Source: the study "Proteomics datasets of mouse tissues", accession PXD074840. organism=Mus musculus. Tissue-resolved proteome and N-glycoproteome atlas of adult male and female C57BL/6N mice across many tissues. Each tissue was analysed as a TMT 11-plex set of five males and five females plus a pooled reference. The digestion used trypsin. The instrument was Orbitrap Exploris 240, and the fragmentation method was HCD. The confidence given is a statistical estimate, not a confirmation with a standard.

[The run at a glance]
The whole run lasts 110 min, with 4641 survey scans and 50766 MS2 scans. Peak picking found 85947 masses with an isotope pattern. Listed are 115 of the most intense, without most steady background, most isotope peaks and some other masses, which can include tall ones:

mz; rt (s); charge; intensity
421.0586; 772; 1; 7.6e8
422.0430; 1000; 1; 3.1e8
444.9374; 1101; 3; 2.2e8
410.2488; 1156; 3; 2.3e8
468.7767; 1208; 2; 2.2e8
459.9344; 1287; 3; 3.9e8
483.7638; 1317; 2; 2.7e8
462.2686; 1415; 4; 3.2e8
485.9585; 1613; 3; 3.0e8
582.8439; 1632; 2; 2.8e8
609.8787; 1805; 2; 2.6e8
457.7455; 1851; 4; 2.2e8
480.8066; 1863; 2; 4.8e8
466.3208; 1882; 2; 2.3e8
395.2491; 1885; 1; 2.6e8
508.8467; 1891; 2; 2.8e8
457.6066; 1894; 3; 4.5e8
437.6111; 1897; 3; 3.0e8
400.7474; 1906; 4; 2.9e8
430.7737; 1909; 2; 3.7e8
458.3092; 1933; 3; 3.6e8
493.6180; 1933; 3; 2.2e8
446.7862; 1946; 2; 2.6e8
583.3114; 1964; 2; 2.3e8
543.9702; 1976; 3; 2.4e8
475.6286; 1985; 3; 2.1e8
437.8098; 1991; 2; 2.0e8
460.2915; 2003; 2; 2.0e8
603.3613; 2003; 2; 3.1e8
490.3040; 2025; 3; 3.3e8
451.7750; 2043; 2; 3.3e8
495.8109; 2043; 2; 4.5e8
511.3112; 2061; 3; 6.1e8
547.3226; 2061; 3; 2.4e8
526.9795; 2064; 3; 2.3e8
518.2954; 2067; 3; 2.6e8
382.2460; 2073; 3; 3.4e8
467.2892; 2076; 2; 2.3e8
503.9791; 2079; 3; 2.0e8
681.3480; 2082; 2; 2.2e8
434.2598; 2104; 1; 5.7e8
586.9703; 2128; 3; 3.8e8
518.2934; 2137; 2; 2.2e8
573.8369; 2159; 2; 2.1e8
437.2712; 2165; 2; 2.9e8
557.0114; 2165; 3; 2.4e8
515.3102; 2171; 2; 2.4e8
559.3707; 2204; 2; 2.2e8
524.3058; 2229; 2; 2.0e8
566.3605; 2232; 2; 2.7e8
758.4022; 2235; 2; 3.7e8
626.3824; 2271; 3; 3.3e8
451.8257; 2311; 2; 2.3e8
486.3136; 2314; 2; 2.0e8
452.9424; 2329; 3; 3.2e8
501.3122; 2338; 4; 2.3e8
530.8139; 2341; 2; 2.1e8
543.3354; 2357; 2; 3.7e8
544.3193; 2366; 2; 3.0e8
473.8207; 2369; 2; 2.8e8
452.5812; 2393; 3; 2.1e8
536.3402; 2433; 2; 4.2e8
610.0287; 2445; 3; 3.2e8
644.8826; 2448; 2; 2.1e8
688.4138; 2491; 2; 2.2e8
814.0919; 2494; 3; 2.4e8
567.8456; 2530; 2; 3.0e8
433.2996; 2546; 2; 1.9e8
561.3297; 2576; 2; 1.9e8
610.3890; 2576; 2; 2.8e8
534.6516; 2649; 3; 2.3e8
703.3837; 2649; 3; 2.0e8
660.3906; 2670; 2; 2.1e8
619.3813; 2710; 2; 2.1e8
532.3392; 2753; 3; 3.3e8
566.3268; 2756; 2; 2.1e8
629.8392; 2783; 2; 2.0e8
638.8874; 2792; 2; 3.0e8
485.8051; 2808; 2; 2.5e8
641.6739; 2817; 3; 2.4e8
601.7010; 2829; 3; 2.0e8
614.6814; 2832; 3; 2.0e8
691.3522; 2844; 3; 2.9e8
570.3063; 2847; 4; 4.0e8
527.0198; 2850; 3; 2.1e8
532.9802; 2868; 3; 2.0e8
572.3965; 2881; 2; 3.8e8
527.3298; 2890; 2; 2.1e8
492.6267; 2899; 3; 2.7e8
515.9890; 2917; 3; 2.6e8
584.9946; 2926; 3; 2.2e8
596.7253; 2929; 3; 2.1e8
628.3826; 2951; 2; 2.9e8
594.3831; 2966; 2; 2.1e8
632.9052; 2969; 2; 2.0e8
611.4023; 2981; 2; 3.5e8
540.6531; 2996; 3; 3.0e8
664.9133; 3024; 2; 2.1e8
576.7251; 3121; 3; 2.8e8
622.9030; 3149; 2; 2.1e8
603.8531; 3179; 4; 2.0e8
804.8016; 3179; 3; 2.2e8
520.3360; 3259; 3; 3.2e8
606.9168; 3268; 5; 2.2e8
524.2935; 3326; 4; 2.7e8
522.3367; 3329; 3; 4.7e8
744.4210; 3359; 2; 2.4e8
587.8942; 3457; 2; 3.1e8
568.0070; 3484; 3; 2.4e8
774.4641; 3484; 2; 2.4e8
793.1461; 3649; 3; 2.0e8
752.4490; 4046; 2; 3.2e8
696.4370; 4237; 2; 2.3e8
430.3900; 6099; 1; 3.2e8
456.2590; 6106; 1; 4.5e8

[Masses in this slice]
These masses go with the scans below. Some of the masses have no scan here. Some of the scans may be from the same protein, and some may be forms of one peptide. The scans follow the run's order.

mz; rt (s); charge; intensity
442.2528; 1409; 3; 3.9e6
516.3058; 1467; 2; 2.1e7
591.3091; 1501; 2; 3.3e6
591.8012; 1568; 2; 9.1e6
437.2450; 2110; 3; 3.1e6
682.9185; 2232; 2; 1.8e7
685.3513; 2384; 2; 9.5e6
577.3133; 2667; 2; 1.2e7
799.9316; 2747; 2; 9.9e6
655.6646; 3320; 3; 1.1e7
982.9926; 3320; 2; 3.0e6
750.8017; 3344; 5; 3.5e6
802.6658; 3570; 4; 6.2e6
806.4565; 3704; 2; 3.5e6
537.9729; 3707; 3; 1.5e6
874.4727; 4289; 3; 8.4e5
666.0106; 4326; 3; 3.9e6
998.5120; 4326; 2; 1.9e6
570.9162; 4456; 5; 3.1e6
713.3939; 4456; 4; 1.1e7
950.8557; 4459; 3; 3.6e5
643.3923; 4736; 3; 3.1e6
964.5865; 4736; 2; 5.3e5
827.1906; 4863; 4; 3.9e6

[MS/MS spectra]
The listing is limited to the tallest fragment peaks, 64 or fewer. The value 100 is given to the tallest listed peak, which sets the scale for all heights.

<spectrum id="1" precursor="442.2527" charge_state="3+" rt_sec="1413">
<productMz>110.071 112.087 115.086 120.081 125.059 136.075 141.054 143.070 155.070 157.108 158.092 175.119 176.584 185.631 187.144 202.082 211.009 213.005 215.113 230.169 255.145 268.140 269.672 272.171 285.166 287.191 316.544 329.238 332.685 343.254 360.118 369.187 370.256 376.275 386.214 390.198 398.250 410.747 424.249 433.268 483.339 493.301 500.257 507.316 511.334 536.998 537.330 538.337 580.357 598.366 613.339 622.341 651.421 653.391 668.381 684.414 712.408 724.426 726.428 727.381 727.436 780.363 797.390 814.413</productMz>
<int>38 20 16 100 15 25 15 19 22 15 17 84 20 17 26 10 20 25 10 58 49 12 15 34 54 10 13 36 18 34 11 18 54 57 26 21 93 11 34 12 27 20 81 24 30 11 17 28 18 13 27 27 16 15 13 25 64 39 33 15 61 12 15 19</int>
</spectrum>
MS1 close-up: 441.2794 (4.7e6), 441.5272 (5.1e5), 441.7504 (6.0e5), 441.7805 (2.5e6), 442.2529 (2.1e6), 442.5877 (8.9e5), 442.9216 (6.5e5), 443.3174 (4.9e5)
Ions assigned:
m/z 175.119: y1 +R
m/z 272.171: y2 +P
m/z 386.214: y3 +N
m/z 500.257: y4 +N
m/z 613.339: y5 +L
m/z 727.381: y6 +N
m/z 814.413: y7 +S
m/z 285.166: b2 +RQ
m/z 398.250: b3 +I
m/z 511.334: b4 +I
m/z 598.366: b5 +S
m/z 712.408: b6 +N
m/z 157.108: y1-18
m/z 158.092: y1-17
m/z 255.145: y2-17
m/z 369.187: y3-17
m/z 797.390: y7-17
m/z 268.140: b2-17
m/z 580.357: b5-18
m/z 370.256: a3
m/z 483.339: a4
m/z 684.414: a6
m/z 112.087: immonium R-17
Potential peptides:
- RQIISNLNNPR: 99%
Protein: Low-density lipoprotein receptor-related protein 2 (Lrp2, A2ARV4)

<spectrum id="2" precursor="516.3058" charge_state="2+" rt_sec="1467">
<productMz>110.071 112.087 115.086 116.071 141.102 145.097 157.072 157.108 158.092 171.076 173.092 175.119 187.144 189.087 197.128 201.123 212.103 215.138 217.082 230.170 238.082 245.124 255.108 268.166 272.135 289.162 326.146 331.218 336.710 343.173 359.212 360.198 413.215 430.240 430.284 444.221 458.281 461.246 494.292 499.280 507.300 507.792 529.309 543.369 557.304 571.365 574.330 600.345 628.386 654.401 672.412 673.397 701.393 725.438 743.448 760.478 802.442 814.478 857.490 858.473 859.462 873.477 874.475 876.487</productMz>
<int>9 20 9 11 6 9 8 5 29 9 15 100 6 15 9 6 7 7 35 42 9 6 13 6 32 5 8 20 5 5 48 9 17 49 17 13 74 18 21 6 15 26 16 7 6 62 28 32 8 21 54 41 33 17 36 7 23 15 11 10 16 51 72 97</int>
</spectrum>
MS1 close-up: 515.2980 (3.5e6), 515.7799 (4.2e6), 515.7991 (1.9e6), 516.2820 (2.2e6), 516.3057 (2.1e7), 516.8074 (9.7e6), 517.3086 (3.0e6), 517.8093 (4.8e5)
Ions assigned:
m/z 175.119: y1 +R
m/z 289.162: y2 +N
m/z 360.198: y3 +A
m/z 461.246: y4 +T
m/z 574.330: y5 +I
m/z 673.397: y6 +V
m/z 359.212: b1 +[TMT6plex]-E
m/z 458.281: b2 +V
m/z 571.365: b3 +I
m/z 672.412: b4 +T
m/z 743.448: b5 +A
m/z 857.490: b6 +N
m/z 157.108: y1-18
m/z 158.092: y1-17
m/z 272.135: y2-17
m/z 343.173: y3-17
m/z 444.221: y4-17
m/z 557.304: y5-17
m/z 654.401: b4-18
m/z 725.438: b5-18
m/z 331.218: a1
m/z 430.284: a2
m/z 543.369: a3
m/z 507.300: parent-18^2
m/z 507.792: parent-17^2
m/z 145.097: internal TA-28
m/z 173.092: internal TA
m/z 187.144: internal IT-28
m/z 197.128: internal IT-18
m/z 215.138: internal IT
m/z 112.087: immonium R-17
m/z 230.170: cleaved tag
Potential peptides:
- [TMT6plex]-EVITANR: 99%
Protein: Low-density lipoprotein receptor-related protein 2 (Lrp2, A2ARV4)

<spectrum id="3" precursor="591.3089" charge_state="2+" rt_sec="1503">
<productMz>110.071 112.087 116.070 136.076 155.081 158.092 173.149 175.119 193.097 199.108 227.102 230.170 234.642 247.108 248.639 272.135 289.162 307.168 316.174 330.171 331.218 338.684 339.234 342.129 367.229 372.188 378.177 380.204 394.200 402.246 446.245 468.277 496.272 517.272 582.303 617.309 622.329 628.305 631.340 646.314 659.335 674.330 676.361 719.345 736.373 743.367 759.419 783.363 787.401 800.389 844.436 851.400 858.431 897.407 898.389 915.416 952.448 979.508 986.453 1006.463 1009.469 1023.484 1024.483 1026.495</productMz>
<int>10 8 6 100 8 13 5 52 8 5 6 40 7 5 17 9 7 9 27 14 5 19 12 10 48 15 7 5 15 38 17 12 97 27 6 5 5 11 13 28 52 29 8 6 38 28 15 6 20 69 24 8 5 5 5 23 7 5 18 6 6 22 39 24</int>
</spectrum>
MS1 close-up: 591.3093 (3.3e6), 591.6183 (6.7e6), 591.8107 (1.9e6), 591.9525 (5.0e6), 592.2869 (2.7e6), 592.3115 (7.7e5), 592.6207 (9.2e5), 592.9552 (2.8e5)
Ions assigned:
m/z 175.119: y1 +R
m/z 622.329: y6
m/z 736.373: y7 +N
m/z 851.400: y8 +D
m/z 331.218: b1 +[TMT6plex]-T
m/z 446.245: b2 +D
m/z 617.309: b4 +NG
m/z 674.330: b5 +G
m/z 844.436: b7 +LG
m/z 158.092: y1-17
m/z 378.177: y3-17
m/z 719.345: y7-17
m/z 582.303: parent-18^2
m/z 112.087: immonium R-17
m/z 136.076: immonium Y
m/z 230.170: cleaved tag
Potential peptides:
- [TMT6plex]-TDNGGLGYR: 99%
Protein: Low-density lipoprotein receptor-related protein 2 (Lrp2, A2ARV4)

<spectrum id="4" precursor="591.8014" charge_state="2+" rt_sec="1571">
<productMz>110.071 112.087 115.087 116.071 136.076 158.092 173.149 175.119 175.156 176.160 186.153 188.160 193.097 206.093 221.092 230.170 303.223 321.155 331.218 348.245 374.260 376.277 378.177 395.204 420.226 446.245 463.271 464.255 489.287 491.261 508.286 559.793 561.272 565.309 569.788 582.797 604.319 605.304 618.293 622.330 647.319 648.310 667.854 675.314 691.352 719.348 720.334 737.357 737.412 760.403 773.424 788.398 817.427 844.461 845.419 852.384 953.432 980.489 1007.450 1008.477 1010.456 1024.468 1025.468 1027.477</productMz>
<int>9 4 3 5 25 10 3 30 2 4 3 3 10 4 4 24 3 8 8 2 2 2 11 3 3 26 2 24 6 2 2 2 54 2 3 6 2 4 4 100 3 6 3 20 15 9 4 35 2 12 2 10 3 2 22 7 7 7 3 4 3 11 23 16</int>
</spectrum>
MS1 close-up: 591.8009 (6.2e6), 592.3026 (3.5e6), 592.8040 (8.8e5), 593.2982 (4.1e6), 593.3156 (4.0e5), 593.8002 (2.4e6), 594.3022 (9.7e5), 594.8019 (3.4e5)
Compared with scan 3, the neutral mass is about 0.98 Da heavier. Shared peaks include that scan's b1, b2, y1 and y6. Shifted by that mass: scan 3's b4 to 618.293, b5 to 675.314, b7 to 845.419, y7 to 737.357, y8 to 852.384.
Ions assigned:
m/z 175.119: y1 +R
m/z 395.204: y3 +GY
m/z 508.286: y4 +L
m/z 565.309: y5 +G
m/z 622.330: y6 +G
m/z 737.357: y7 +N[Deamidated]
m/z 852.384: y8 +D
m/z 331.218: b1 +[TMT6plex]-T
m/z 446.245: b2 +D
m/z 561.272: b3 +N[Deamidated]
m/z 618.293: b4 +G
m/z 675.314: b5 +G
m/z 788.398: b6 +L
m/z 845.419: b7 +G
m/z 1008.477: b8 +Y
m/z 158.092: y1-17
m/z 321.155: y2-17
m/z 378.177: y3-17
m/z 491.261: y4-17
m/z 605.304: y6-17
m/z 720.334: y7-17
m/z 303.223: a1
m/z 647.319: a5
m/z 760.403: a6
m/z 817.427: a7
m/z 980.489: a8
m/z 582.797: parent-18^2
m/z 193.097: internal GY-28
m/z 221.092: internal GY
m/z 112.087: immonium R-17
m/z 136.076: immonium Y
m/z 230.170: cleaved tag
Potential peptides:
- [TMT6plex]-TDN[Deamidated]GGLGYR: 99%
Protein: Low-density lipoprotein receptor-related protein 2 (Lrp2, A2ARV4)

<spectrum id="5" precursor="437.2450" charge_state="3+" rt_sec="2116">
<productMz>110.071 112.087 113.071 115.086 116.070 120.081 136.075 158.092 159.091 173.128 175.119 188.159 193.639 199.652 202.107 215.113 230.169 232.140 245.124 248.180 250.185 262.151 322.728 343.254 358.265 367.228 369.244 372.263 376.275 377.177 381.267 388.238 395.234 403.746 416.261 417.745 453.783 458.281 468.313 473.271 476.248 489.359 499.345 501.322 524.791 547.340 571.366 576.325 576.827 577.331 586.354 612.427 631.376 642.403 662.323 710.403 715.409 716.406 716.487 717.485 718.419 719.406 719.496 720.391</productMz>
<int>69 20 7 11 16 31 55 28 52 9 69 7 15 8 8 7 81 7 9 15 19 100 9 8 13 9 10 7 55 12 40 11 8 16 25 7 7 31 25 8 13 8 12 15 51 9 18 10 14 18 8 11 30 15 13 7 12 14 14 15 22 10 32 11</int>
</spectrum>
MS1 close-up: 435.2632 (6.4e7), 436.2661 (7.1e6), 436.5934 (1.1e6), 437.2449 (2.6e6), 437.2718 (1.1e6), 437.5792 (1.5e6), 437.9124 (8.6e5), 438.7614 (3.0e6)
Ions assigned:
m/z 175.119: y1 +R
m/z 262.151: y2 +S
m/z 377.177: y3 +D
m/z 476.248: y4 +V
m/z 662.323: y5 +W
m/z 193.639: b1^2 +[TMT6plex]-R
m/z 417.745: b4^2 +VYW
m/z 524.791: b6^2 +VD
m/z 158.092: y1-17
m/z 245.124: y2-17
m/z 468.313: b2-17
m/z 631.376: b3-17
m/z 112.087: immonium R-17
m/z 136.075: immonium Y
m/z 159.091: immonium W
m/z 230.169: cleaved tag
Potential peptides:
- [TMT6plex]-RVYWVDSR: 99%
Protein: Low-density lipoprotein receptor-related protein 2 (Lrp2, A2ARV4)

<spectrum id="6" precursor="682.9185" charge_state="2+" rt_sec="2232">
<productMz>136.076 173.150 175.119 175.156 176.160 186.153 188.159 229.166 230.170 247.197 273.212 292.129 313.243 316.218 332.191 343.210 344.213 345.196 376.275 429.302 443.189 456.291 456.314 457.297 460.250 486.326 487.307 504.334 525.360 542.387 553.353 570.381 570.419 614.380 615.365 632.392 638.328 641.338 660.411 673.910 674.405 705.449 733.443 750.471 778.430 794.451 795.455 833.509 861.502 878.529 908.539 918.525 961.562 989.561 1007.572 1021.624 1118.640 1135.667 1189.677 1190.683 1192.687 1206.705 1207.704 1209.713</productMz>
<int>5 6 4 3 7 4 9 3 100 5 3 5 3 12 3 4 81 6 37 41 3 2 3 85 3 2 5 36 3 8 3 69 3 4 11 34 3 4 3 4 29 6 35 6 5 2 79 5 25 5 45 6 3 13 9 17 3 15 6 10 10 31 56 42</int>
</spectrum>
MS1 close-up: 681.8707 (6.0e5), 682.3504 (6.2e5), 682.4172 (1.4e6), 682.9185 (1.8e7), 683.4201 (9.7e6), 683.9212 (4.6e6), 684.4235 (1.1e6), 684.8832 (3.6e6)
Ions assigned:
m/z 376.275: y1 +K[TMT6plex]
m/z 504.334: y2 +Q
m/z 632.392: y3 +Q
m/z 795.455: y4 +Y
m/z 908.539: y5 +I
m/z 1021.624: y6 +I
m/z 344.213: b1 +[TMT6plex]-N
m/z 457.297: b2 +I
m/z 570.381: b3 +I
m/z 733.443: b4 +Y
m/z 861.502: b5 +Q
m/z 989.561: b6 +Q
m/z 486.326: y2-18
m/z 487.307: y2-17
m/z 614.380: y3-18
m/z 615.365: y3-17
m/z 778.430: y4-17
m/z 553.353: b3-17
m/z 316.218: a1
m/z 429.302: a2
m/z 542.387: a3
m/z 705.449: a4
m/z 833.509: a5
m/z 961.562: a6
m/z 673.910: parent-18^2
m/z 674.405: parent-17^2
m/z 292.129: internal YQ
m/z 136.076: immonium Y
m/z 230.170: cleaved tag
Potential peptides:
- [TMT6plex]-NIIYQQK[TMT6plex]: 99%
Protein: Low-density lipoprotein receptor-related protein 2 (Lrp2, A2ARV4)

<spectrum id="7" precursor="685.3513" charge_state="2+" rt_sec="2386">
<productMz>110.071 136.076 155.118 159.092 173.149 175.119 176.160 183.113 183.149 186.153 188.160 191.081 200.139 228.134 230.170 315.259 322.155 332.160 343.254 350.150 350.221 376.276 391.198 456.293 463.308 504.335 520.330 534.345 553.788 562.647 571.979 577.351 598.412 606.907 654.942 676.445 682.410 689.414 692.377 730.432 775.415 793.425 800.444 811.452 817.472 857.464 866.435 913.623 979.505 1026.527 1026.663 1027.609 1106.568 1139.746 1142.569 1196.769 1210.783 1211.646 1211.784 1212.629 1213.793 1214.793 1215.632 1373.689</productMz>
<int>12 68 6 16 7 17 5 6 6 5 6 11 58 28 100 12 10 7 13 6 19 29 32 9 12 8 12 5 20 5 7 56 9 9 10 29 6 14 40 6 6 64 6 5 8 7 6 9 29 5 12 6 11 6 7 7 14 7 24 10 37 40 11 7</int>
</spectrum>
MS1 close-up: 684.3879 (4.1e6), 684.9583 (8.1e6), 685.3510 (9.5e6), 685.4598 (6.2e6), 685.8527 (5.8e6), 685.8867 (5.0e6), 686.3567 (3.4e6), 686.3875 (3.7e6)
Ions assigned:
m/z 376.276: y1 +K[TMT6plex]
m/z 463.308: y2 +S
m/z 520.330: y3 +G
m/z 577.351: y4 +G
m/z 692.377: y5 +D
m/z 793.425: y6 +T
m/z 979.505: y7 +W
m/z 1142.569: y8 +Y
m/z 228.134: b2 +NL
m/z 391.198: b3 +Y
m/z 775.415: y6-18
m/z 200.139: a2
m/z 322.155: internal YW-28
m/z 350.150: internal YW
m/z 136.076: immonium Y
m/z 159.092: immonium W
m/z 230.170: cleaved tag
Potential peptides:
- NLYWTDGGSK[TMT6plex]: 99%
Protein: Low-density lipoprotein receptor-related protein 2 (Lrp2, A2ARV4)

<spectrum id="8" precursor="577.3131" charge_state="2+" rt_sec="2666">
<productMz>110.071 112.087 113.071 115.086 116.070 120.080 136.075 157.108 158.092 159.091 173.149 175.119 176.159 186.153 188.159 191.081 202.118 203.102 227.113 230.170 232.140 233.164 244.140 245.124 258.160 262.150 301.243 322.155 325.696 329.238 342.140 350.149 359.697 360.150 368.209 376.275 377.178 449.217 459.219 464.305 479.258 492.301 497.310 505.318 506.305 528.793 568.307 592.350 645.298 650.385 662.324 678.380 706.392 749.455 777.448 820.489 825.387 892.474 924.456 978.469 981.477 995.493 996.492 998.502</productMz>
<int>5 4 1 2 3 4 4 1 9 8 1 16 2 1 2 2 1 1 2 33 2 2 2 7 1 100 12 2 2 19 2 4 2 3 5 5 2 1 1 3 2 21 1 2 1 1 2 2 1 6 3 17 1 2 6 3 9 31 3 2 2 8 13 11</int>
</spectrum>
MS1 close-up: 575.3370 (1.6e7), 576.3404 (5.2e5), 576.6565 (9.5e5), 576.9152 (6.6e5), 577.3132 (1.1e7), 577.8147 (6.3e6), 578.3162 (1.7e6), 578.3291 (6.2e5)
Compared with scan 5, this peptide measures about 156.10 Da lighter. Shared peaks include that scan's y1, y2, y3 and y5.
Ions assigned:
m/z 175.119: y1 +R
m/z 262.150: y2 +S
m/z 377.178: y3 +D
m/z 662.324: y5 +WV
m/z 825.387: y6 +Y
m/z 329.238: b1 +[TMT6plex]-V
m/z 492.301: b2 +Y
m/z 678.380: b3 +W
m/z 777.448: b4 +V
m/z 892.474: b5 +D
m/z 157.108: y1-18
m/z 158.092: y1-17
m/z 244.140: y2-18
m/z 245.124: y2-17
m/z 360.150: y3-17
m/z 459.219: y4-17
m/z 645.298: y5-17
m/z 301.243: a1
m/z 464.305: a2
m/z 650.385: a3
m/z 749.455: a4
m/z 568.307: parent-18^2
m/z 322.155: internal YW-28
m/z 350.149: internal YW
m/z 449.217: internal YWV
m/z 112.087: immonium R-17
m/z 136.075: immonium Y
m/z 159.091: immonium W
m/z 230.170: cleaved tag
Potential peptides:
- [TMT6plex]-VYWVDSR: 99%
Protein: Low-density lipoprotein receptor-related protein 2 (Lrp2, A2ARV4)

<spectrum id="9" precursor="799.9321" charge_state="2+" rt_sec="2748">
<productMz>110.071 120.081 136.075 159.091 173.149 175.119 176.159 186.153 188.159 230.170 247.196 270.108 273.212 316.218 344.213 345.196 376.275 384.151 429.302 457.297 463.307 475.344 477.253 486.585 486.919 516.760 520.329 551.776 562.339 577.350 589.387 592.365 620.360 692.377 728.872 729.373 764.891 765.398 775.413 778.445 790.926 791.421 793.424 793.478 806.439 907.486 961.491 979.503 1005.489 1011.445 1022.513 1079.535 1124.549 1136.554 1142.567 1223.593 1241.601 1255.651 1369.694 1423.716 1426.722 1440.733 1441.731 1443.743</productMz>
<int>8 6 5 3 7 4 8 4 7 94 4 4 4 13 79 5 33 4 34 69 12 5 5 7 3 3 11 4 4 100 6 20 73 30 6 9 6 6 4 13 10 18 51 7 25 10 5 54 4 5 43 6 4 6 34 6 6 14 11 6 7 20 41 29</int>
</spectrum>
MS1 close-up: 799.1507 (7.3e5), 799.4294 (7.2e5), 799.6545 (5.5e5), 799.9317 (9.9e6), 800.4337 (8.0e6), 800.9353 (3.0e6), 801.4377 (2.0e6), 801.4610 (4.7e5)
Against scan 7, the neutral mass is about 229.16 Da heavier. Shared peaks include scan 7's y1, y2, y3, y4, y5, y6, y7 and y8. Moved by the same mass: scan 7's b2 to 457.297, b3 to 620.360.
Ions assigned:
m/z 376.275: y1 +K[TMT6plex]
m/z 463.307: y2 +S
m/z 520.329: y3 +G
m/z 577.350: y4 +G
m/z 692.377: y5 +D
m/z 793.424: y6 +T
m/z 979.503: y7 +W
m/z 1142.567: y8 +Y
m/z 1255.651: y9 +L
m/z 344.213: b1 +[TMT6plex]-N
m/z 457.297: b2 +L
m/z 620.360: b3 +Y
m/z 806.439: b4 +W
m/z 907.486: b5 +T
m/z 1022.513: b6 +D
m/z 1079.535: b7 +G
m/z 1136.554: b8 +G
m/z 1223.593: b9 +S
m/z 775.413: y6-18
m/z 961.491: y7-18
m/z 1124.549: y8-18
m/z 1005.489: b6-17
m/z 316.218: a1
m/z 429.302: a2
m/z 592.365: a3
m/z 778.445: a4
m/z 790.926: parent-18^2
m/z 791.421: parent-17^2
m/z 136.075: immonium Y
m/z 159.091: immonium W
m/z 230.170: cleaved tag
Potential peptides:
- [TMT6plex]-NLYWTDGGSK[TMT6plex]: 99%
Protein: Low-density lipoprotein receptor-related protein 2 (Lrp2, A2ARV4)

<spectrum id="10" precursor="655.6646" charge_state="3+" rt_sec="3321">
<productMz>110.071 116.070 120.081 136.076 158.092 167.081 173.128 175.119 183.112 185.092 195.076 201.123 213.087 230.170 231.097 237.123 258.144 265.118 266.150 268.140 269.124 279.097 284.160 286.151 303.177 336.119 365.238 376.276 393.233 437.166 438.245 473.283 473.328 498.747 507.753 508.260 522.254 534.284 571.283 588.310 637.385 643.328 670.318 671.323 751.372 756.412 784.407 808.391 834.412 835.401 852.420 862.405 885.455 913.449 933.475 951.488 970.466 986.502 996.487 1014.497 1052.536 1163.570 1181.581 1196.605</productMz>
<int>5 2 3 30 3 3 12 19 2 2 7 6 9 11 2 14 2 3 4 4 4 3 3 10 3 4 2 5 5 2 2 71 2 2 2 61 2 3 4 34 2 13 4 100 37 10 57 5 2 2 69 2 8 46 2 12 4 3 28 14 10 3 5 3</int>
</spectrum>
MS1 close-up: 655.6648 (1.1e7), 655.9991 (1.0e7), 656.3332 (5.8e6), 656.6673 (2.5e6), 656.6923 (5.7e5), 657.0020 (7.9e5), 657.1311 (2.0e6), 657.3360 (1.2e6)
Ions assigned:
m/z 175.119: y1 +R
m/z 303.177: y2 +Q
m/z 473.283: y4 +GI
m/z 588.310: y5 +D
m/z 751.372: y6 +Y
m/z 852.420: y7 +T
m/z 951.488: y8 +V
m/z 1052.536: y9 +T
m/z 1181.581: y10 +E
m/z 393.233: b1 +[TMT6plex]-Y
m/z 508.260: b2 +D
m/z 671.323: b3 +Y
m/z 784.407: b4 +I
m/z 913.449: b5 +E
m/z 1014.497: b6 +T
m/z 158.092: y1-17
m/z 286.151: y2-17
m/z 571.283: y5-17
m/z 834.412: y7-18
m/z 835.401: y7-17
m/z 933.475: y8-18
m/z 1163.570: y10-18
m/z 996.487: b6-18
m/z 1196.605: b8-18
m/z 365.238: a1
m/z 643.328: a3
m/z 756.412: a4
m/z 885.455: a5
m/z 986.502: a6
m/z 173.128: internal TV-28
m/z 183.112: internal TV-18
m/z 201.123: internal TV
m/z 213.087: internal ET-18
m/z 231.097: internal ET
m/z 237.123: internal TY-28
m/z 265.118: internal TY
m/z 279.097: internal DY
m/z 336.119: internal YDG
m/z 437.166: internal TYDG
m/z 136.076: immonium Y
m/z 230.170: cleaved tag
Potential peptides:
- [TMT6plex]-YDYIETVTYDGIQR: 99%
Protein: Low-density lipoprotein receptor-related protein 2 (Lrp2, A2ARV4)

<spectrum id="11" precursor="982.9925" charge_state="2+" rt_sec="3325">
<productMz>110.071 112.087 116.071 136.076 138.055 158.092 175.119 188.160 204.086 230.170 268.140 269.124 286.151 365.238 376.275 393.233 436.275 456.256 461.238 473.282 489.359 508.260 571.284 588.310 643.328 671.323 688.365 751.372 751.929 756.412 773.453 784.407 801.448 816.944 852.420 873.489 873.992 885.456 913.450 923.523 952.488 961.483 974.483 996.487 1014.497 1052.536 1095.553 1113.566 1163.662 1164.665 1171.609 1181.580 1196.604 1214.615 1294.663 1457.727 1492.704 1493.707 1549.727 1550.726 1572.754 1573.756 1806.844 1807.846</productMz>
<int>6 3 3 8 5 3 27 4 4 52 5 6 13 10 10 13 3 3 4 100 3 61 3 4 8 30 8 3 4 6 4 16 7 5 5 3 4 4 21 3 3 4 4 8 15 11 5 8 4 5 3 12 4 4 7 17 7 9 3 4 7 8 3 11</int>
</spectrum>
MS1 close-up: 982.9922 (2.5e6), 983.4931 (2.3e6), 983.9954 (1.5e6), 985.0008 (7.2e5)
The same neutral mass as scan 10, at another charge and at about the same time. Recurring here: scan 10's b6, y1, y4, y5, y6, y7, y9 and y10.
Ions assigned:
m/z 175.119: y1 +R
m/z 473.282: y4 +GIQ
m/z 588.310: y5 +D
m/z 751.372: y6 +Y
m/z 852.420: y7 +T
m/z 1052.536: y9 +TV
m/z 1181.580: y10 +E
m/z 1294.663: y11 +I
m/z 1457.727: y12 +Y
m/z 1572.754: y13 +D
m/z 393.233: b1 +[TMT6plex]-Y
m/z 508.260: b2 +D
m/z 671.323: b3 +Y
m/z 784.407: b4 +I
m/z 913.450: b5 +E
m/z 1014.497: b6 +T
m/z 1113.566: b7 +V
m/z 1214.615: b8 +T
m/z 1492.704: b10 +YD
m/z 1549.727: b11 +G
m/z 158.092: y1-17
m/z 286.151: y2-17
m/z 456.256: y4-17
m/z 571.284: y5-17
m/z 996.487: b6-18
m/z 1095.553: b7-18
m/z 1196.604: b8-18
m/z 365.238: a1
m/z 643.328: a3
m/z 756.412: a4
m/z 885.456: a5
m/z 974.483: parent-17^2
m/z 112.087: immonium R-17
m/z 136.076: immonium Y
m/z 230.170: cleaved tag
m/z 1493.707: b10 isotope
m/z 1550.726: b11 isotope
m/z 1573.756: y13 isotope
Potential peptides:
- [TMT6plex]-YDYIETVTYDGIQR: 99%
Protein: Low-density lipoprotein receptor-related protein 2 (Lrp2, A2ARV4)

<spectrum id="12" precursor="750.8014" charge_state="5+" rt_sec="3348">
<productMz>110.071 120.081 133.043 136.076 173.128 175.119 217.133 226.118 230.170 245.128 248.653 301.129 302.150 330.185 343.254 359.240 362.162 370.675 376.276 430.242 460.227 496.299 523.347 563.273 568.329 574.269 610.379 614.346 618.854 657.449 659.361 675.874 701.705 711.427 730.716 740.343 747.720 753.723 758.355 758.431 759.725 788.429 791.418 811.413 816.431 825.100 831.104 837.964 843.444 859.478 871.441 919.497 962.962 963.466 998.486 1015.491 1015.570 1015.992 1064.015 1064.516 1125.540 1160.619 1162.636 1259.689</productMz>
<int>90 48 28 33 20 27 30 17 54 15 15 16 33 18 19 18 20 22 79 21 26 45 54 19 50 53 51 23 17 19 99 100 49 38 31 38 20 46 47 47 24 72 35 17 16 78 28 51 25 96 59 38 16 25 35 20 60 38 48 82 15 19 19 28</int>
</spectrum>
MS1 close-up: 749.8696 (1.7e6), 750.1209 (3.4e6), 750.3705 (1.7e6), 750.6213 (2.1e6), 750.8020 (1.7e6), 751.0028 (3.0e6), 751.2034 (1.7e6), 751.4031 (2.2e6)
Ions assigned:
m/z 175.119: y1 +R
m/z 359.240: y3 +AL
m/z 496.299: y4 +H
m/z 248.653: y4^2
m/z 659.361: y5 +Y
m/z 330.185: y5^2
m/z 758.431: y6 +V
m/z 859.478: y7 +T
m/z 430.242: y7^2
m/z 1015.570: y9 +GV
m/z 1162.636: y10 +F
m/z 1259.689: y11 +P
m/z 568.329: b6^2
m/z 618.854: b7^2 +T
m/z 675.874: b8^2 +N
m/z 788.429: b10^2 +PQ
m/z 837.964: b11^2 +V
m/z 919.497: b12^2 +Y
m/z 701.705: b14^3 +HQ
m/z 730.716: b15^3 +S
m/z 759.725: b16^3 +S
m/z 831.104: b18^3 +LT
m/z 217.133: internal PF-28
m/z 226.118: internal PQ
m/z 245.128: internal PF
m/z 301.129: internal YH
m/z 302.150: internal PFG
m/z 110.071: immonium H
m/z 120.081: immonium F
m/z 136.076: immonium Y
m/z 230.170: cleaved tag
Potential peptides:
- [TMT6plex]-ANK[TMT6plex]FTDTNPQVYHQSSLTPFGVTVYHALR: 99%
Protein: Low-density lipoprotein receptor-related protein 2 (Lrp2, A2ARV4)
Probably co-isolated: [TMT6plex]-DDNPSLPPFERPEAEAMC[Carbamidomethyl]TSFK[TMT6plex], charge 4, m/z 749.87; its peaks: y1 376.276, b2 460.227, y2 523.347, b3 574.269, y3 610.379, y4 711.427, b5 758.355, b6 871.441

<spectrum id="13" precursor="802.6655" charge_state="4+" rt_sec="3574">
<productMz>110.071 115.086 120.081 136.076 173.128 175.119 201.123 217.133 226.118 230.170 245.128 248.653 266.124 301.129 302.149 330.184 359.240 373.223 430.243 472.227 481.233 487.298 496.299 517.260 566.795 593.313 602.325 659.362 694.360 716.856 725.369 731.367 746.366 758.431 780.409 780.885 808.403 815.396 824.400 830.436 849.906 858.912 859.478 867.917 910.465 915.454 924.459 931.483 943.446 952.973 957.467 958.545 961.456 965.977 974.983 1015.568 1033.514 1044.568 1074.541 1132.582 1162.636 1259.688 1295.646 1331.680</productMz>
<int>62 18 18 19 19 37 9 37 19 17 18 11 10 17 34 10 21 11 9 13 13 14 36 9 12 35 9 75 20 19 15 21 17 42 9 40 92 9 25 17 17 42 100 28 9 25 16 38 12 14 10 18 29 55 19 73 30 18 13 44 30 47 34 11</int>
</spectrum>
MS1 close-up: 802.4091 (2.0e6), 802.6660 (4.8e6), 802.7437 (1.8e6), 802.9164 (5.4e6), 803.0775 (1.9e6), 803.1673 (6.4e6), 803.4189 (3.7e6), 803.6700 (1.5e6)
Relative to scan 12, the neutral mass is about 542.34 Da lighter. Shared peaks include that scan's y5, y5^2, y6, y7, y7^2, y9, y10 and y11.
Ions assigned:
m/z 175.119: y1 +R
m/z 359.240: y3 +AL
m/z 496.299: y4 +H
m/z 248.653: y4^2
m/z 659.362: y5 +Y
m/z 330.184: y5^2
m/z 758.431: y6 +V
m/z 859.478: y7 +T
m/z 430.243: y7^2
m/z 958.545: y8 +V
m/z 1015.568: y9 +G
m/z 1162.636: y10 +F
m/z 1259.688: y11 +P
m/z 593.313: b3 +[TMT6plex]-FTD
m/z 694.360: b4 +T
m/z 808.403: b5 +N
m/z 1033.514: b7 +PQ
m/z 1132.582: b8 +V
m/z 1295.646: b9 +Y
m/z 716.856: b10^2 +H
m/z 780.885: b11^2 +Q
m/z 824.400: b12^2 +S
m/z 867.917: b13^2 +S
m/z 924.459: b14^2 +L
m/z 974.983: b15^2 +T
m/z 815.396: b12-18^2
m/z 858.912: b13-18^2
m/z 915.454: b14-18^2
m/z 965.977: b15-18^2
m/z 780.409: a5
m/z 173.128: internal SL-28
m/z 201.123: internal SL
m/z 217.133: internal PF-28
m/z 226.118: internal PQ
m/z 245.128: internal PF
m/z 266.124: internal HQ
m/z 301.129: internal YH
m/z 302.149: internal PFG
m/z 110.071: immonium H
m/z 120.081: immonium F
m/z 136.076: immonium Y
m/z 230.170: cleaved tag
Potential peptides:
- [TMT6plex]-FTDTNPQVYHQSSLTPFGVTVYHALR: 99%
Protein: Low-density lipoprotein receptor-related protein 2 (Lrp2, A2ARV4)

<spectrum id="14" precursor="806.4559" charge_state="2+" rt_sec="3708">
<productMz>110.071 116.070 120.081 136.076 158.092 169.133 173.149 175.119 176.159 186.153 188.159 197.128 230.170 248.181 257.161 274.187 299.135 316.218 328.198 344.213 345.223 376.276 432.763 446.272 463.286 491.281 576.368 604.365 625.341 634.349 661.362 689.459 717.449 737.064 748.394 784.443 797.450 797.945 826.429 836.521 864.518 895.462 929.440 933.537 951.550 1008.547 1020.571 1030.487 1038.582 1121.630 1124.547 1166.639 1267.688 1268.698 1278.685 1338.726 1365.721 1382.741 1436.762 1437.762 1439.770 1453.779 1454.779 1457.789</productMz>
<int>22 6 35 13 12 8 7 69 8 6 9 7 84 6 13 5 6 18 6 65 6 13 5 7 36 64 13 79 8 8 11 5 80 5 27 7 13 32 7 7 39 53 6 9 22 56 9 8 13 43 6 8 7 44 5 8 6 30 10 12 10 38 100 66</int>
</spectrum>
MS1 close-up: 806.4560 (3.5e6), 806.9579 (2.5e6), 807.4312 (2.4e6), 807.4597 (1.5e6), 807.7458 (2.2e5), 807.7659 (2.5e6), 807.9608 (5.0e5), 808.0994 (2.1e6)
Ions assigned:
m/z 175.119: y1 +R
m/z 274.187: y2 +V
m/z 345.223: y3 +A
m/z 446.272: y4 +T
m/z 661.362: y6 +SQ
m/z 748.394: y7 +S
m/z 895.462: y8 +F
m/z 1008.547: y9 +L
m/z 1121.630: y10 +L
m/z 1268.698: y11 +F
m/z 344.213: b1 +[TMT6plex]-N
m/z 491.281: b2 +F
m/z 604.365: b3 +L
m/z 717.449: b4 +L
m/z 864.518: b5 +F
m/z 951.550: b6 +S
m/z 1038.582: b7 +S
m/z 1166.639: b8 +Q
m/z 1267.688: b9 +T
m/z 1338.726: b10 +A
m/z 158.092: y1-17
m/z 257.161: y2-17
m/z 328.198: y3-17
m/z 933.537: b6-18
m/z 1020.571: b7-18
m/z 316.218: a1
m/z 463.286: a2
m/z 576.368: a3
m/z 689.459: a4
m/z 836.521: a5
m/z 797.450: parent-18^2
m/z 797.945: parent-17^2
m/z 120.081: immonium F
m/z 230.170: cleaved tag
Potential peptides:
- [TMT6plex]-NFLLFSSQTAVR: 99%
Protein: Low-density lipoprotein receptor-related protein 2 (Lrp2, A2ARV4)

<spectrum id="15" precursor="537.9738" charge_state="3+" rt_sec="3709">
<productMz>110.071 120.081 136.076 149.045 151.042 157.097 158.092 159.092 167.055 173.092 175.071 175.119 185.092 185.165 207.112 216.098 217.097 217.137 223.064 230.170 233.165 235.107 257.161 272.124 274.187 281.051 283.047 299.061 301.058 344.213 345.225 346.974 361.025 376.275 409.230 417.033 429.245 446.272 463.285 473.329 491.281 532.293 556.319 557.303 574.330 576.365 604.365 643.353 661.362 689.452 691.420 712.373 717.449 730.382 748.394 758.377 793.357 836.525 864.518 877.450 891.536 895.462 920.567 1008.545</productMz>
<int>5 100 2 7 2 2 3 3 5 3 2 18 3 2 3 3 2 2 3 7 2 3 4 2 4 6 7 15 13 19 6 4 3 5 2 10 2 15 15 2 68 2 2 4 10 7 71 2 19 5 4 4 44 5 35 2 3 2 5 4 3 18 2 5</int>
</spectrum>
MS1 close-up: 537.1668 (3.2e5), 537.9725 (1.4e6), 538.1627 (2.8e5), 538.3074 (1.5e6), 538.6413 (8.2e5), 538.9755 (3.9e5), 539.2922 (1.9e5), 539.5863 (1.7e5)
The same neutral mass as scan 14, at another charge and at about the same time. Shared peaks include scan 14's y1, y2, y3, y4, y6, y7, y8 and y9.
Ions assigned:
m/z 175.119: y1 +R
m/z 274.187: y2 +V
m/z 345.225: y3 +A
m/z 446.272: y4 +T
m/z 574.330: y5 +Q
m/z 661.362: y6 +S
m/z 748.394: y7 +S
m/z 895.462: y8 +F
m/z 1008.545: y9 +L
m/z 344.213: b1 +[TMT6plex]-N
m/z 491.281: b2 +F
m/z 604.365: b3 +L
m/z 717.449: b4 +L
m/z 864.518: b5 +F
m/z 158.092: y1-17
m/z 257.161: y2-17
m/z 429.245: y4-17
m/z 556.319: y5-18
m/z 557.303: y5-17
m/z 643.353: y6-18
m/z 730.382: y7-18
m/z 877.450: y8-18
m/z 463.285: a2
m/z 576.365: a3
m/z 689.452: a4
m/z 836.525: a5
m/z 532.293: parent-17^3
m/z 173.092: internal TA
m/z 175.071: internal SS
m/z 207.112: internal FS-28
m/z 216.098: internal SQ
m/z 217.097: internal FS-18
m/z 235.107: internal FS
m/z 120.081: immonium F
m/z 230.170: cleaved tag
Potential peptides:
- [TMT6plex]-NFLLFSSQTAVR: 99%
Protein: Low-density lipoprotein receptor-related protein 2 (Lrp2, A2ARV4)

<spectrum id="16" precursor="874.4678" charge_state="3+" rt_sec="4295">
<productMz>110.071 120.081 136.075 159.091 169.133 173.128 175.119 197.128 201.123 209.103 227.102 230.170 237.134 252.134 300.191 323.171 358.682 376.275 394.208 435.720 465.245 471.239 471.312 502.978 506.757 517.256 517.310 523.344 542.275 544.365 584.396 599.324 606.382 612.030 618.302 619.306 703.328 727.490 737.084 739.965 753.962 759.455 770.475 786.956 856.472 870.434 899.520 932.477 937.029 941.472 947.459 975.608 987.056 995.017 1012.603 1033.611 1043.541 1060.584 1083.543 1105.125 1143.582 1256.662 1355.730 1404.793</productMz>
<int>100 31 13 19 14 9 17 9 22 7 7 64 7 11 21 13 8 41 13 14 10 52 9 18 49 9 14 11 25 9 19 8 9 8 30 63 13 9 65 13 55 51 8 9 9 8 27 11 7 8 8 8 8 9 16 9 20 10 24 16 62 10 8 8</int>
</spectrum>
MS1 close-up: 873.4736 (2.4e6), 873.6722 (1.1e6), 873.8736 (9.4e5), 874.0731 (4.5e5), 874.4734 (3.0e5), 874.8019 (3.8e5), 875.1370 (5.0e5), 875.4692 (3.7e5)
Ions assigned:
m/z 376.275: y1 +K[TMT6plex]
m/z 544.365: y3 +PA
m/z 1033.611: y6 +WFR
m/z 517.310: y6^2
m/z 995.017: y15^2
m/z 1043.541: y16^2 +P
m/z 201.123: b2 +SI
m/z 300.191: b3 +V
m/z 173.128: a2
m/z 110.071: immonium H
m/z 120.081: immonium F
m/z 136.075: immonium Y
m/z 159.091: immonium W
m/z 230.170: cleaved tag
Potential peptides:
- SIVVHPAAGYMFLSDWFRPAK[TMT6plex]: 90%
Protein: Low-density lipoprotein receptor-related protein 2 (Lrp2, A2ARV4)

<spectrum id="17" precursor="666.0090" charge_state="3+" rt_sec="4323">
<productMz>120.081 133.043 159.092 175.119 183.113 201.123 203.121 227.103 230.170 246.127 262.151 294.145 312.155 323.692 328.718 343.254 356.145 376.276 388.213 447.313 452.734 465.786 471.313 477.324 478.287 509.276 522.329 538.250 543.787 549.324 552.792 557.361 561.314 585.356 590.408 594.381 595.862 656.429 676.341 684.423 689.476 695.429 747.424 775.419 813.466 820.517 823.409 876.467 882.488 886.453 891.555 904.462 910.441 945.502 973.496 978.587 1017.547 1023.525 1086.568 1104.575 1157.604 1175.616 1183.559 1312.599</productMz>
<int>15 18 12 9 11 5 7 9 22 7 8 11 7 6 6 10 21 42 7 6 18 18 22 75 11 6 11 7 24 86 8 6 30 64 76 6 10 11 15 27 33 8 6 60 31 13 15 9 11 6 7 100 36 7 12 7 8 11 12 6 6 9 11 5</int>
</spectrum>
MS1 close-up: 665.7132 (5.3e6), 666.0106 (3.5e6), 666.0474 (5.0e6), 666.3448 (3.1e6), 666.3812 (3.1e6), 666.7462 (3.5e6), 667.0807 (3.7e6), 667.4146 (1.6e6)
Ions assigned:
m/z 175.119: y1 +R
m/z 262.151: y2 +S
m/z 561.314: y4 +WI
m/z 676.341: y5 +D
m/z 823.409: y6 +F
m/z 910.441: y7 +S
m/z 1023.525: y8 +L
m/z 1183.559: y9 +C[Carbamidomethyl]
m/z 1312.599: y10 +E
m/z 343.254: b1 +[TMT6plex]-L
m/z 471.313: b2 +Q
m/z 585.356: b3 +N
m/z 684.423: b4 +V
m/z 813.466: b5 +E
m/z 973.496: b6 +C[Carbamidomethyl]
m/z 557.361: a3
m/z 656.429: a4
m/z 945.502: a6
m/z 120.081: immonium F
m/z 133.043: immonium C(cam)
m/z 159.092: immonium W
m/z 230.170: cleaved tag
Potential peptides:
- [TMT6plex]-LQNVEC[Carbamidomethyl]LSFDWISR: 99%
Protein: Low-density lipoprotein receptor-related protein 2 (Lrp2, A2ARV4)
Probably co-isolated: [TMT6plex]-TFAPEEISAMVLTK[TMT6plex], charge 3, m/z 665.71; its peaks: y1 376.276, y2 477.324, b2 478.287, b3 549.324, y3 590.408, y4 689.476, b5 775.419, y5 820.517, y6 891.555, b6 904.462, y7 978.587, b7 1017.547, b8 1104.575, b9 1175.616

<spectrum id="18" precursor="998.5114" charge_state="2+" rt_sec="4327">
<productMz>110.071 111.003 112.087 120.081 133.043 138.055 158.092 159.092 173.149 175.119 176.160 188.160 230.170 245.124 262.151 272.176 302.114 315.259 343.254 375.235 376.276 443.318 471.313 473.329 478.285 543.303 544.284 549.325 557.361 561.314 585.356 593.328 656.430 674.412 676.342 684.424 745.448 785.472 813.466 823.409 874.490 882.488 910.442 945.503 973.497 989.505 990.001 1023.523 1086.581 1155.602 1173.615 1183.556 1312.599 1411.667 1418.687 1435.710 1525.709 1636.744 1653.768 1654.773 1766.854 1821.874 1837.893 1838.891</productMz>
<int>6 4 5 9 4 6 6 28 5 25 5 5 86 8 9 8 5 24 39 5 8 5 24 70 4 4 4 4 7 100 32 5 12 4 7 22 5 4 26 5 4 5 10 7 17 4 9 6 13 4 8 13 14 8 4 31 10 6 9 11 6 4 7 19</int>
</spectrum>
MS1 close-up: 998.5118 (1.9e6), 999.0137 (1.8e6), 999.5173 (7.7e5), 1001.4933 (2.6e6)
Same neutral mass as scan 17, at another charge and at about the same time. Recurring here: that scan's y2, y4, y5, y6, y7, y8, y9 and y10.
Ions assigned:
m/z 175.119: y1 +R
m/z 262.151: y2 +S
m/z 375.235: y3 +I
m/z 561.314: y4 +W
m/z 676.342: y5 +D
m/z 823.409: y6 +F
m/z 910.442: y7 +S
m/z 1023.523: y8 +L
m/z 1183.556: y9 +C[Carbamidomethyl]
m/z 1312.599: y10 +E
m/z 1411.667: y11 +V
m/z 1525.709: y12 +N
m/z 1653.768: y13 +Q
m/z 343.254: b1 +[TMT6plex]-L
m/z 471.313: b2 +Q
m/z 585.356: b3 +N
m/z 684.424: b4 +V
m/z 813.466: b5 +E
m/z 973.497: b6 +C[Carbamidomethyl]
m/z 1086.581: b7 +L
m/z 1173.615: b8 +S
m/z 1435.710: b10 +FD
m/z 158.092: y1-17
m/z 245.124: y2-17
m/z 543.303: y4-18
m/z 544.284: y4-17
m/z 1636.744: y13-17
m/z 1155.602: b8-18
m/z 1418.687: b10-17
m/z 315.259: a1
m/z 443.318: a2
m/z 557.361: a3
m/z 656.430: a4
m/z 785.472: a5
m/z 945.503: a6
m/z 989.505: parent-18^2
m/z 990.001: parent-17^2
m/z 302.114: internal DW
m/z 112.087: immonium R-17
m/z 120.081: immonium F
m/z 133.043: immonium C(cam)
m/z 159.092: immonium W
m/z 230.170: cleaved tag
m/z 1654.773: y13 isotope
Potential peptides:
- [TMT6plex]-LQNVEC[Carbamidomethyl]LSFDWISR: 99%
Protein: Low-density lipoprotein receptor-related protein 2 (Lrp2, A2ARV4)

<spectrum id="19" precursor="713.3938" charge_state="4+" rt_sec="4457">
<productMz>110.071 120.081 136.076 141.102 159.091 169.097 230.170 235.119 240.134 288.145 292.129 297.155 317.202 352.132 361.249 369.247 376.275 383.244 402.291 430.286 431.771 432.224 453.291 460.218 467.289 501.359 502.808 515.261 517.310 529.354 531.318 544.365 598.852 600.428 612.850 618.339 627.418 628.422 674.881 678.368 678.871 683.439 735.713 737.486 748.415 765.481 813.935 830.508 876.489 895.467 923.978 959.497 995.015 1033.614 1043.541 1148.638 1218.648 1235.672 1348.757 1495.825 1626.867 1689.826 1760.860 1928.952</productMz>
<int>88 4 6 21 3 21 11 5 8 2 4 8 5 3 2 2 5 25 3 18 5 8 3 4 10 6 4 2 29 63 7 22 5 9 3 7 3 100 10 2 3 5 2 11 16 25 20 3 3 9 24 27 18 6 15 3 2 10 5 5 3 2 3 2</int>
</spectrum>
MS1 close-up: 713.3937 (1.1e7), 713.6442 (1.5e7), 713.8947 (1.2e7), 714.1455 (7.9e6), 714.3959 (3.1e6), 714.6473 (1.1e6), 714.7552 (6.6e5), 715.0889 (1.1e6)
Compared with scan 16, the neutral mass is about 229.16 Da heavier. Shared peaks include scan 16's y1, y3, y6, y6^2, y15^2 and y16^2. Shifted by that mass: that scan's b2 to 430.286, b3 to 529.354.
Ions assigned:
m/z 376.275: y1 +K[TMT6plex]
m/z 544.365: y3 +PA
m/z 1033.614: y6 +WFR
m/z 517.310: y6^2
m/z 1148.638: y7 +D
m/z 1235.672: y8 +S
m/z 618.339: y8^2
m/z 1348.757: y9 +L
m/z 674.881: y9^2
m/z 1495.825: y10 +F
m/z 748.415: y10^2
m/z 1626.867: y11 +M
m/z 813.935: y11^2
m/z 895.467: y12^2 +Y
m/z 923.978: y13^2 +G
m/z 959.497: y14^2 +A
m/z 995.015: y15^2 +A
m/z 1043.541: y16^2 +P
m/z 317.202: b1 +[TMT6plex]-S
m/z 430.286: b2 +I
m/z 529.354: b3 +V
m/z 628.422: b4 +V
m/z 765.481: b5 +H
m/z 383.244: b5^2
m/z 431.771: b6^2 +P
m/z 467.289: b7^2 +A
m/z 502.808: b8^2 +A
m/z 531.318: b9^2 +G
m/z 612.850: b10^2 +Y
m/z 678.368: b11^2 +M
m/z 683.439: y4-17
m/z 830.508: y5-17
m/z 1218.648: y8-17
m/z 402.291: a2
m/z 501.359: a3
m/z 600.428: a4
m/z 737.486: a5
m/z 141.102: internal PA-28
m/z 169.097: internal PA
m/z 235.119: internal HP
m/z 240.134: internal PAA
m/z 292.129: internal AGY
m/z 297.155: internal PAAG
m/z 352.132: internal GYM
m/z 460.218: internal PAAGY
m/z 110.071: immonium H
m/z 120.081: immonium F
m/z 136.076: immonium Y
m/z 159.091: immonium W
m/z 230.170: cleaved tag
m/z 678.871: b11^2 isotope
Potential peptides:
- [TMT6plex]-SIVVHPAAGYMFLSDWFRPAK[TMT6plex]: 99%
Protein: Low-density lipoprotein receptor-related protein 2 (Lrp2, A2ARV4)

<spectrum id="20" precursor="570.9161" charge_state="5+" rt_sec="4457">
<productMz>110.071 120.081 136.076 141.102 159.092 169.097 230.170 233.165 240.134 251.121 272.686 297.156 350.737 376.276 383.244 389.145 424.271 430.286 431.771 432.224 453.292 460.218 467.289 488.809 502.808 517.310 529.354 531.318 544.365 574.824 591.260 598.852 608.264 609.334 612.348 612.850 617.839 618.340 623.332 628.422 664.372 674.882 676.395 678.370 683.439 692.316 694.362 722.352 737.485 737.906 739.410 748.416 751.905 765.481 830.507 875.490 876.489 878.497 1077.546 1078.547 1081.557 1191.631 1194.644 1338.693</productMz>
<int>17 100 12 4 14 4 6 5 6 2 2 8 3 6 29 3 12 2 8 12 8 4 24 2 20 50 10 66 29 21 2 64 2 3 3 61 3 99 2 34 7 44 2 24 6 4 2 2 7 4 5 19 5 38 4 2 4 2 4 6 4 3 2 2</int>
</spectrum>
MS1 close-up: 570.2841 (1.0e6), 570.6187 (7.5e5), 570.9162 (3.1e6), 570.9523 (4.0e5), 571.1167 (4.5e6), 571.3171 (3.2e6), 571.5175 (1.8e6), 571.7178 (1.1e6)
The same neutral mass as scan 19, in a different charge state and at about the same time. The peaks in common include that scan's b10^2, b11^2, y1, y3, y6^2, y8^2, y9^2 and y10^2.
Ions assigned:
m/z 376.276: y1 +K[TMT6plex]
m/z 544.365: y3 +PA
m/z 272.686: y3^2
m/z 350.737: y4^2 +R
m/z 424.271: y5^2 +F
m/z 517.310: y6^2 +W
m/z 574.824: y7^2 +D
m/z 618.340: y8^2 +S
m/z 674.882: y9^2 +L
m/z 748.416: y10^2 +F
m/z 430.286: b2 +[TMT6plex]-SI
m/z 529.354: b3 +V
m/z 628.422: b4 +V
m/z 765.481: b5 +H
m/z 383.244: b5^2
m/z 431.771: b6^2 +P
m/z 467.289: b7^2 +A
m/z 502.808: b8^2 +A
m/z 531.318: b9^2 +G
m/z 612.850: b10^2 +Y
m/z 678.370: b11^2 +M
m/z 751.905: b12^2 +F
m/z 683.439: y4-17
m/z 830.507: y5-17
m/z 609.334: y8-18^2
m/z 739.410: y10-18^2
m/z 737.485: a5
m/z 141.102: internal PA-28
m/z 169.097: internal PA
m/z 240.134: internal PAA
m/z 297.156: internal PAAG
m/z 389.145: internal SDW
m/z 460.218: internal PAAGY
m/z 591.260: internal PAAGYM
m/z 110.071: immonium H
m/z 120.081: immonium F
m/z 136.076: immonium Y
m/z 159.092: immonium W
m/z 230.170: cleaved tag
Potential peptides:
- [TMT6plex]-SIVVHPAAGYMFLSDWFRPAK[TMT6plex]: 99%
Protein: Low-density lipoprotein receptor-related protein 2 (Lrp2, A2ARV4)

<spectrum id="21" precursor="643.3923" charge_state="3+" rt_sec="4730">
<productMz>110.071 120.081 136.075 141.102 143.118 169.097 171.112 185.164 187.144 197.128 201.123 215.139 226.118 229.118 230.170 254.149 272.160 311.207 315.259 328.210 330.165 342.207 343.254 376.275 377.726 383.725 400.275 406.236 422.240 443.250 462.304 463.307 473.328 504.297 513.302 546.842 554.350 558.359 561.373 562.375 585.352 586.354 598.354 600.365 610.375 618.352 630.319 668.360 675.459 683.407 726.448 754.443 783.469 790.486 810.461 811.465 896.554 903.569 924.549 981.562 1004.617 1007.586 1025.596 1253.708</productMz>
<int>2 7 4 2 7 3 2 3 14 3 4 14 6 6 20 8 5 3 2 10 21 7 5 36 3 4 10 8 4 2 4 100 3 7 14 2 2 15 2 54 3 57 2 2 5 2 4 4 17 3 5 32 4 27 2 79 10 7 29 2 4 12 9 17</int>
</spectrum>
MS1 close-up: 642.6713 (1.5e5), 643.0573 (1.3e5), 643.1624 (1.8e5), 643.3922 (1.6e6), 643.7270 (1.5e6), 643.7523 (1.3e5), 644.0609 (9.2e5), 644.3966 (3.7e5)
Ions assigned:
m/z 376.275: y1 +K[TMT6plex]
m/z 463.307: y2 +S
m/z 562.375: y3 +V
m/z 675.459: y4 +L
m/z 790.486: y5 +D
m/z 903.569: y6 +L
m/z 1004.617: y7 +T
m/z 343.254: b1 +[TMT6plex]-L
m/z 400.275: b2 +G
m/z 586.354: b3 +W
m/z 683.407: b4 +P
m/z 754.443: b5 +A
m/z 811.465: b6 +G
m/z 924.549: b7 +I
m/z 1025.596: b8 +T
m/z 1253.708: b10 +LD
m/z 1007.586: b8-18
m/z 315.259: a1
m/z 558.359: a3
m/z 726.448: a5
m/z 783.469: a6
m/z 896.554: a7
m/z 141.102: internal PA-28
m/z 143.118: internal GI-28
m/z 169.097: internal PA
m/z 171.112: internal GI
m/z 187.144: internal IT-28
m/z 197.128: internal IT-18
m/z 201.123: internal LD-28
m/z 215.139: internal IT
m/z 226.118: internal PAG
m/z 229.118: internal LD
m/z 254.149: internal GIT-18
m/z 272.160: internal GIT
m/z 330.165: internal TLD
m/z 443.250: internal ITLD
m/z 230.170: cleaved tag
Potential peptides:
- [TMT6plex]-LGWPAGITLDLVSK[TMT6plex]: 99%
Protein: Low-density lipoprotein receptor-related protein 2 (Lrp2, A2ARV4)

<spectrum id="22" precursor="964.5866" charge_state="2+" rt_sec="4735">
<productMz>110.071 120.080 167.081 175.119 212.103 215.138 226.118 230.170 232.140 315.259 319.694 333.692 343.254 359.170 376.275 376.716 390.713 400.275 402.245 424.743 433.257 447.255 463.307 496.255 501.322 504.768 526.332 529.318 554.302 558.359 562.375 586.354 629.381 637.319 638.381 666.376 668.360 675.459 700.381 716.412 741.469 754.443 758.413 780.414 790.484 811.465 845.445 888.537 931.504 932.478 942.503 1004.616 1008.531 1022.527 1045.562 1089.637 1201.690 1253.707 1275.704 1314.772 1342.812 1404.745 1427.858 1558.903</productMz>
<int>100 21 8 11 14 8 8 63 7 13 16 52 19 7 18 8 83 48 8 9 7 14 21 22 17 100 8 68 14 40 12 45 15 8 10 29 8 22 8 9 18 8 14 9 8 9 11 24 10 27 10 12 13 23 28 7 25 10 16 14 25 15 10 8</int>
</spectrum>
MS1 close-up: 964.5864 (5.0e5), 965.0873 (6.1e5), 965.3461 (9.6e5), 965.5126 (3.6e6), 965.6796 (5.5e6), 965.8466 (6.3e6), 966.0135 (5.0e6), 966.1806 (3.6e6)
Same neutral mass as scan 21, in a different charge state and at about the same time. The peaks in common include that scan's b6, b10, y1, y2, y3, y4, y5 and y7.
Ions assigned:
m/z 376.275: y1 +K[TMT6plex]
m/z 463.307: y2 +S
m/z 562.375: y3 +V
m/z 675.459: y4 +L
m/z 790.484: y5 +D
m/z 1004.616: y7 +TL
m/z 1342.812: y11
m/z 343.254: b1 +[TMT6plex]-L
m/z 400.275: b2 +G
m/z 586.354: b3 +W
m/z 754.443: b5 +PA
m/z 811.465: b6 +G
m/z 1253.707: b10
m/z 315.259: a1
m/z 558.359: a3
m/z 226.118: internal PAG
m/z 230.170: cleaved tag
Potential peptides:
- [TMT6plex]-LGWPAGITLDLVSK[TMT6plex]: 99%
Protein: Low-density lipoprotein receptor-related protein 2 (Lrp2, A2ARV4)

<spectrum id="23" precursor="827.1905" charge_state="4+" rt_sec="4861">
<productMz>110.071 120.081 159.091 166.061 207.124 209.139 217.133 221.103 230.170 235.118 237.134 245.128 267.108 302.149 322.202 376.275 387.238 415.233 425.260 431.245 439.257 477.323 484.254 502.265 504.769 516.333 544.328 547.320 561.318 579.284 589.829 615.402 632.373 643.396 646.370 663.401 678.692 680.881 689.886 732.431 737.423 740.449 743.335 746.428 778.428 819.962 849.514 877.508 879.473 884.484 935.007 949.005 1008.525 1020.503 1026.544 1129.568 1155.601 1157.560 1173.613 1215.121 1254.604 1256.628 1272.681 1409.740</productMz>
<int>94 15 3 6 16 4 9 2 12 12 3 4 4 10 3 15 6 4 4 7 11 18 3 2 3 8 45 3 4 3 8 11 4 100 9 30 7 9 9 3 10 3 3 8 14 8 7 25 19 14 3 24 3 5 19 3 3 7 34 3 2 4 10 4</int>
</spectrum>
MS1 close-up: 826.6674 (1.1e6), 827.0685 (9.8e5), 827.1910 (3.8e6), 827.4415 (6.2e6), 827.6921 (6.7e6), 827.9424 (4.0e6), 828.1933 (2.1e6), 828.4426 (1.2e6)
Ions assigned:
m/z 376.275: y1 +K[TMT6plex]
m/z 477.323: y2 +T
m/z 663.401: y3 +W
m/z 778.428: y4 +D
m/z 879.473: y5 +T
m/z 1026.544: y6 +F
m/z 1173.613: y7 +F
m/z 1272.681: y8 +V
m/z 1409.740: y9 +H
m/z 1215.121: y18^2
m/z 431.245: b3 +[TMT6plex]-GGS
m/z 544.328: b4 +L
m/z 643.396: b5 +V
m/z 740.449: b6 +P
m/z 877.508: b7 +H
m/z 439.257: b7^2
m/z 561.318: b9^2 +PF
m/z 589.829: b10^2 +G
m/z 646.370: b11^2 +I
m/z 689.886: b12^2 +S
m/z 746.428: b13^2 +L
m/z 819.962: b14^2 +F
m/z 884.484: b15^2 +E
m/z 949.005: b16^2 +E
m/z 678.692: b17^3 +H
m/z 1008.525: y6-18
m/z 504.769: y6-18^2
m/z 1155.601: y7-18
m/z 680.881: b12-18^2
m/z 737.423: b13-18^2
m/z 516.333: a4
m/z 615.402: a5
m/z 849.514: a7
m/z 207.124: internal PH-28
m/z 209.139: internal HV-28
m/z 217.133: internal PF-28
m/z 235.118: internal PH
m/z 237.134: internal HV
m/z 245.128: internal PF
m/z 267.108: internal EH
m/z 302.149: internal PFG
m/z 415.233: internal PFGI
m/z 502.265: internal PFGIS
m/z 110.071: immonium H
m/z 120.081: immonium F
m/z 159.091: immonium W
m/z 230.170: cleaved tag
Potential peptides:
- [TMT6plex]-GGSLVPHPFGISLFEEHVFFTDWTK[TMT6plex]: 99%
Protein: Low-density lipoprotein receptor-related protein 2 (Lrp2, A2ARV4)

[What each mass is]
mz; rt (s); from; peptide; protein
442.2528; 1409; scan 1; RQIISNLNNPR; Lrp2
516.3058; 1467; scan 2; [TMT6plex]-EVITANR; Lrp2
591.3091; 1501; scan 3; [TMT6plex]-TDNGGLGYR; Lrp2
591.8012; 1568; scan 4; [TMT6plex]-TDN[Deamidated]GGLGYR; Lrp2
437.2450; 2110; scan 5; [TMT6plex]-RVYWVDSR; Lrp2
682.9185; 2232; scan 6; [TMT6plex]-NIIYQQK[TMT6plex]; Lrp2
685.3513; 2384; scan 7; NLYWTDGGSK[TMT6plex]; Lrp2
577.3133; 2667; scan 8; [TMT6plex]-VYWVDSR; Lrp2
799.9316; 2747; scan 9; [TMT6plex]-NLYWTDGGSK[TMT6plex]; Lrp2
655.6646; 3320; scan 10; [TMT6plex]-YDYIETVTYDGIQR; Lrp2
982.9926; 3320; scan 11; [TMT6plex]-YDYIETVTYDGIQR; Lrp2
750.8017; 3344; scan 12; [TMT6plex]-ANK[TMT6plex]FTDTNPQVYHQSSLTPFGVTVYHALR; Lrp2
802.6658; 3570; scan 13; [TMT6plex]-FTDTNPQVYHQSSLTPFGVTVYHALR; Lrp2
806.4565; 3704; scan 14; [TMT6plex]-NFLLFSSQTAVR; Lrp2
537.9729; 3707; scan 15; [TMT6plex]-NFLLFSSQTAVR; Lrp2
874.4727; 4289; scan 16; SIVVHPAAGYMFLSDWFRPAK[TMT6plex]; Lrp2
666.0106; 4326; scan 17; [TMT6plex]-LQNVEC[Carbamidomethyl]LSFDWISR; Lrp2
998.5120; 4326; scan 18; [TMT6plex]-LQNVEC[Carbamidomethyl]LSFDWISR; Lrp2
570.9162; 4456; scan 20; [TMT6plex]-SIVVHPAAGYMFLSDWFRPAK[TMT6plex]; Lrp2
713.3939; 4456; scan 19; [TMT6plex]-SIVVHPAAGYMFLSDWFRPAK[TMT6plex]; Lrp2
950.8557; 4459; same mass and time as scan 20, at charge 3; [TMT6plex]-SIVVHPAAGYMFLSDWFRPAK[TMT6plex]; Lrp2
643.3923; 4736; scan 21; [TMT6plex]-LGWPAGITLDLVSK[TMT6plex]; Lrp2
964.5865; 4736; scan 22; [TMT6plex]-LGWPAGITLDLVSK[TMT6plex]; Lrp2
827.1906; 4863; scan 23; [TMT6plex]-GGSLVPHPFGISLFEEHVFFTDWTK[TMT6plex]; Lrp2

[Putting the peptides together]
- Scans 1, 2, 3, 4, 5, 6, 7, 8, 9, 10, 11, 12, 13, 14, 15, 16, 17, 18, 19, 20, 21, 22 and 23: 15 peptides of Low-density lipoprotein receptor-related protein 2 (Lrp2, A2ARV4). These scans cover residues 555-590, 596-620, 626-654, 679-687, 708-719, 762-768, 775-805 and 818-849 of its 4660 residues.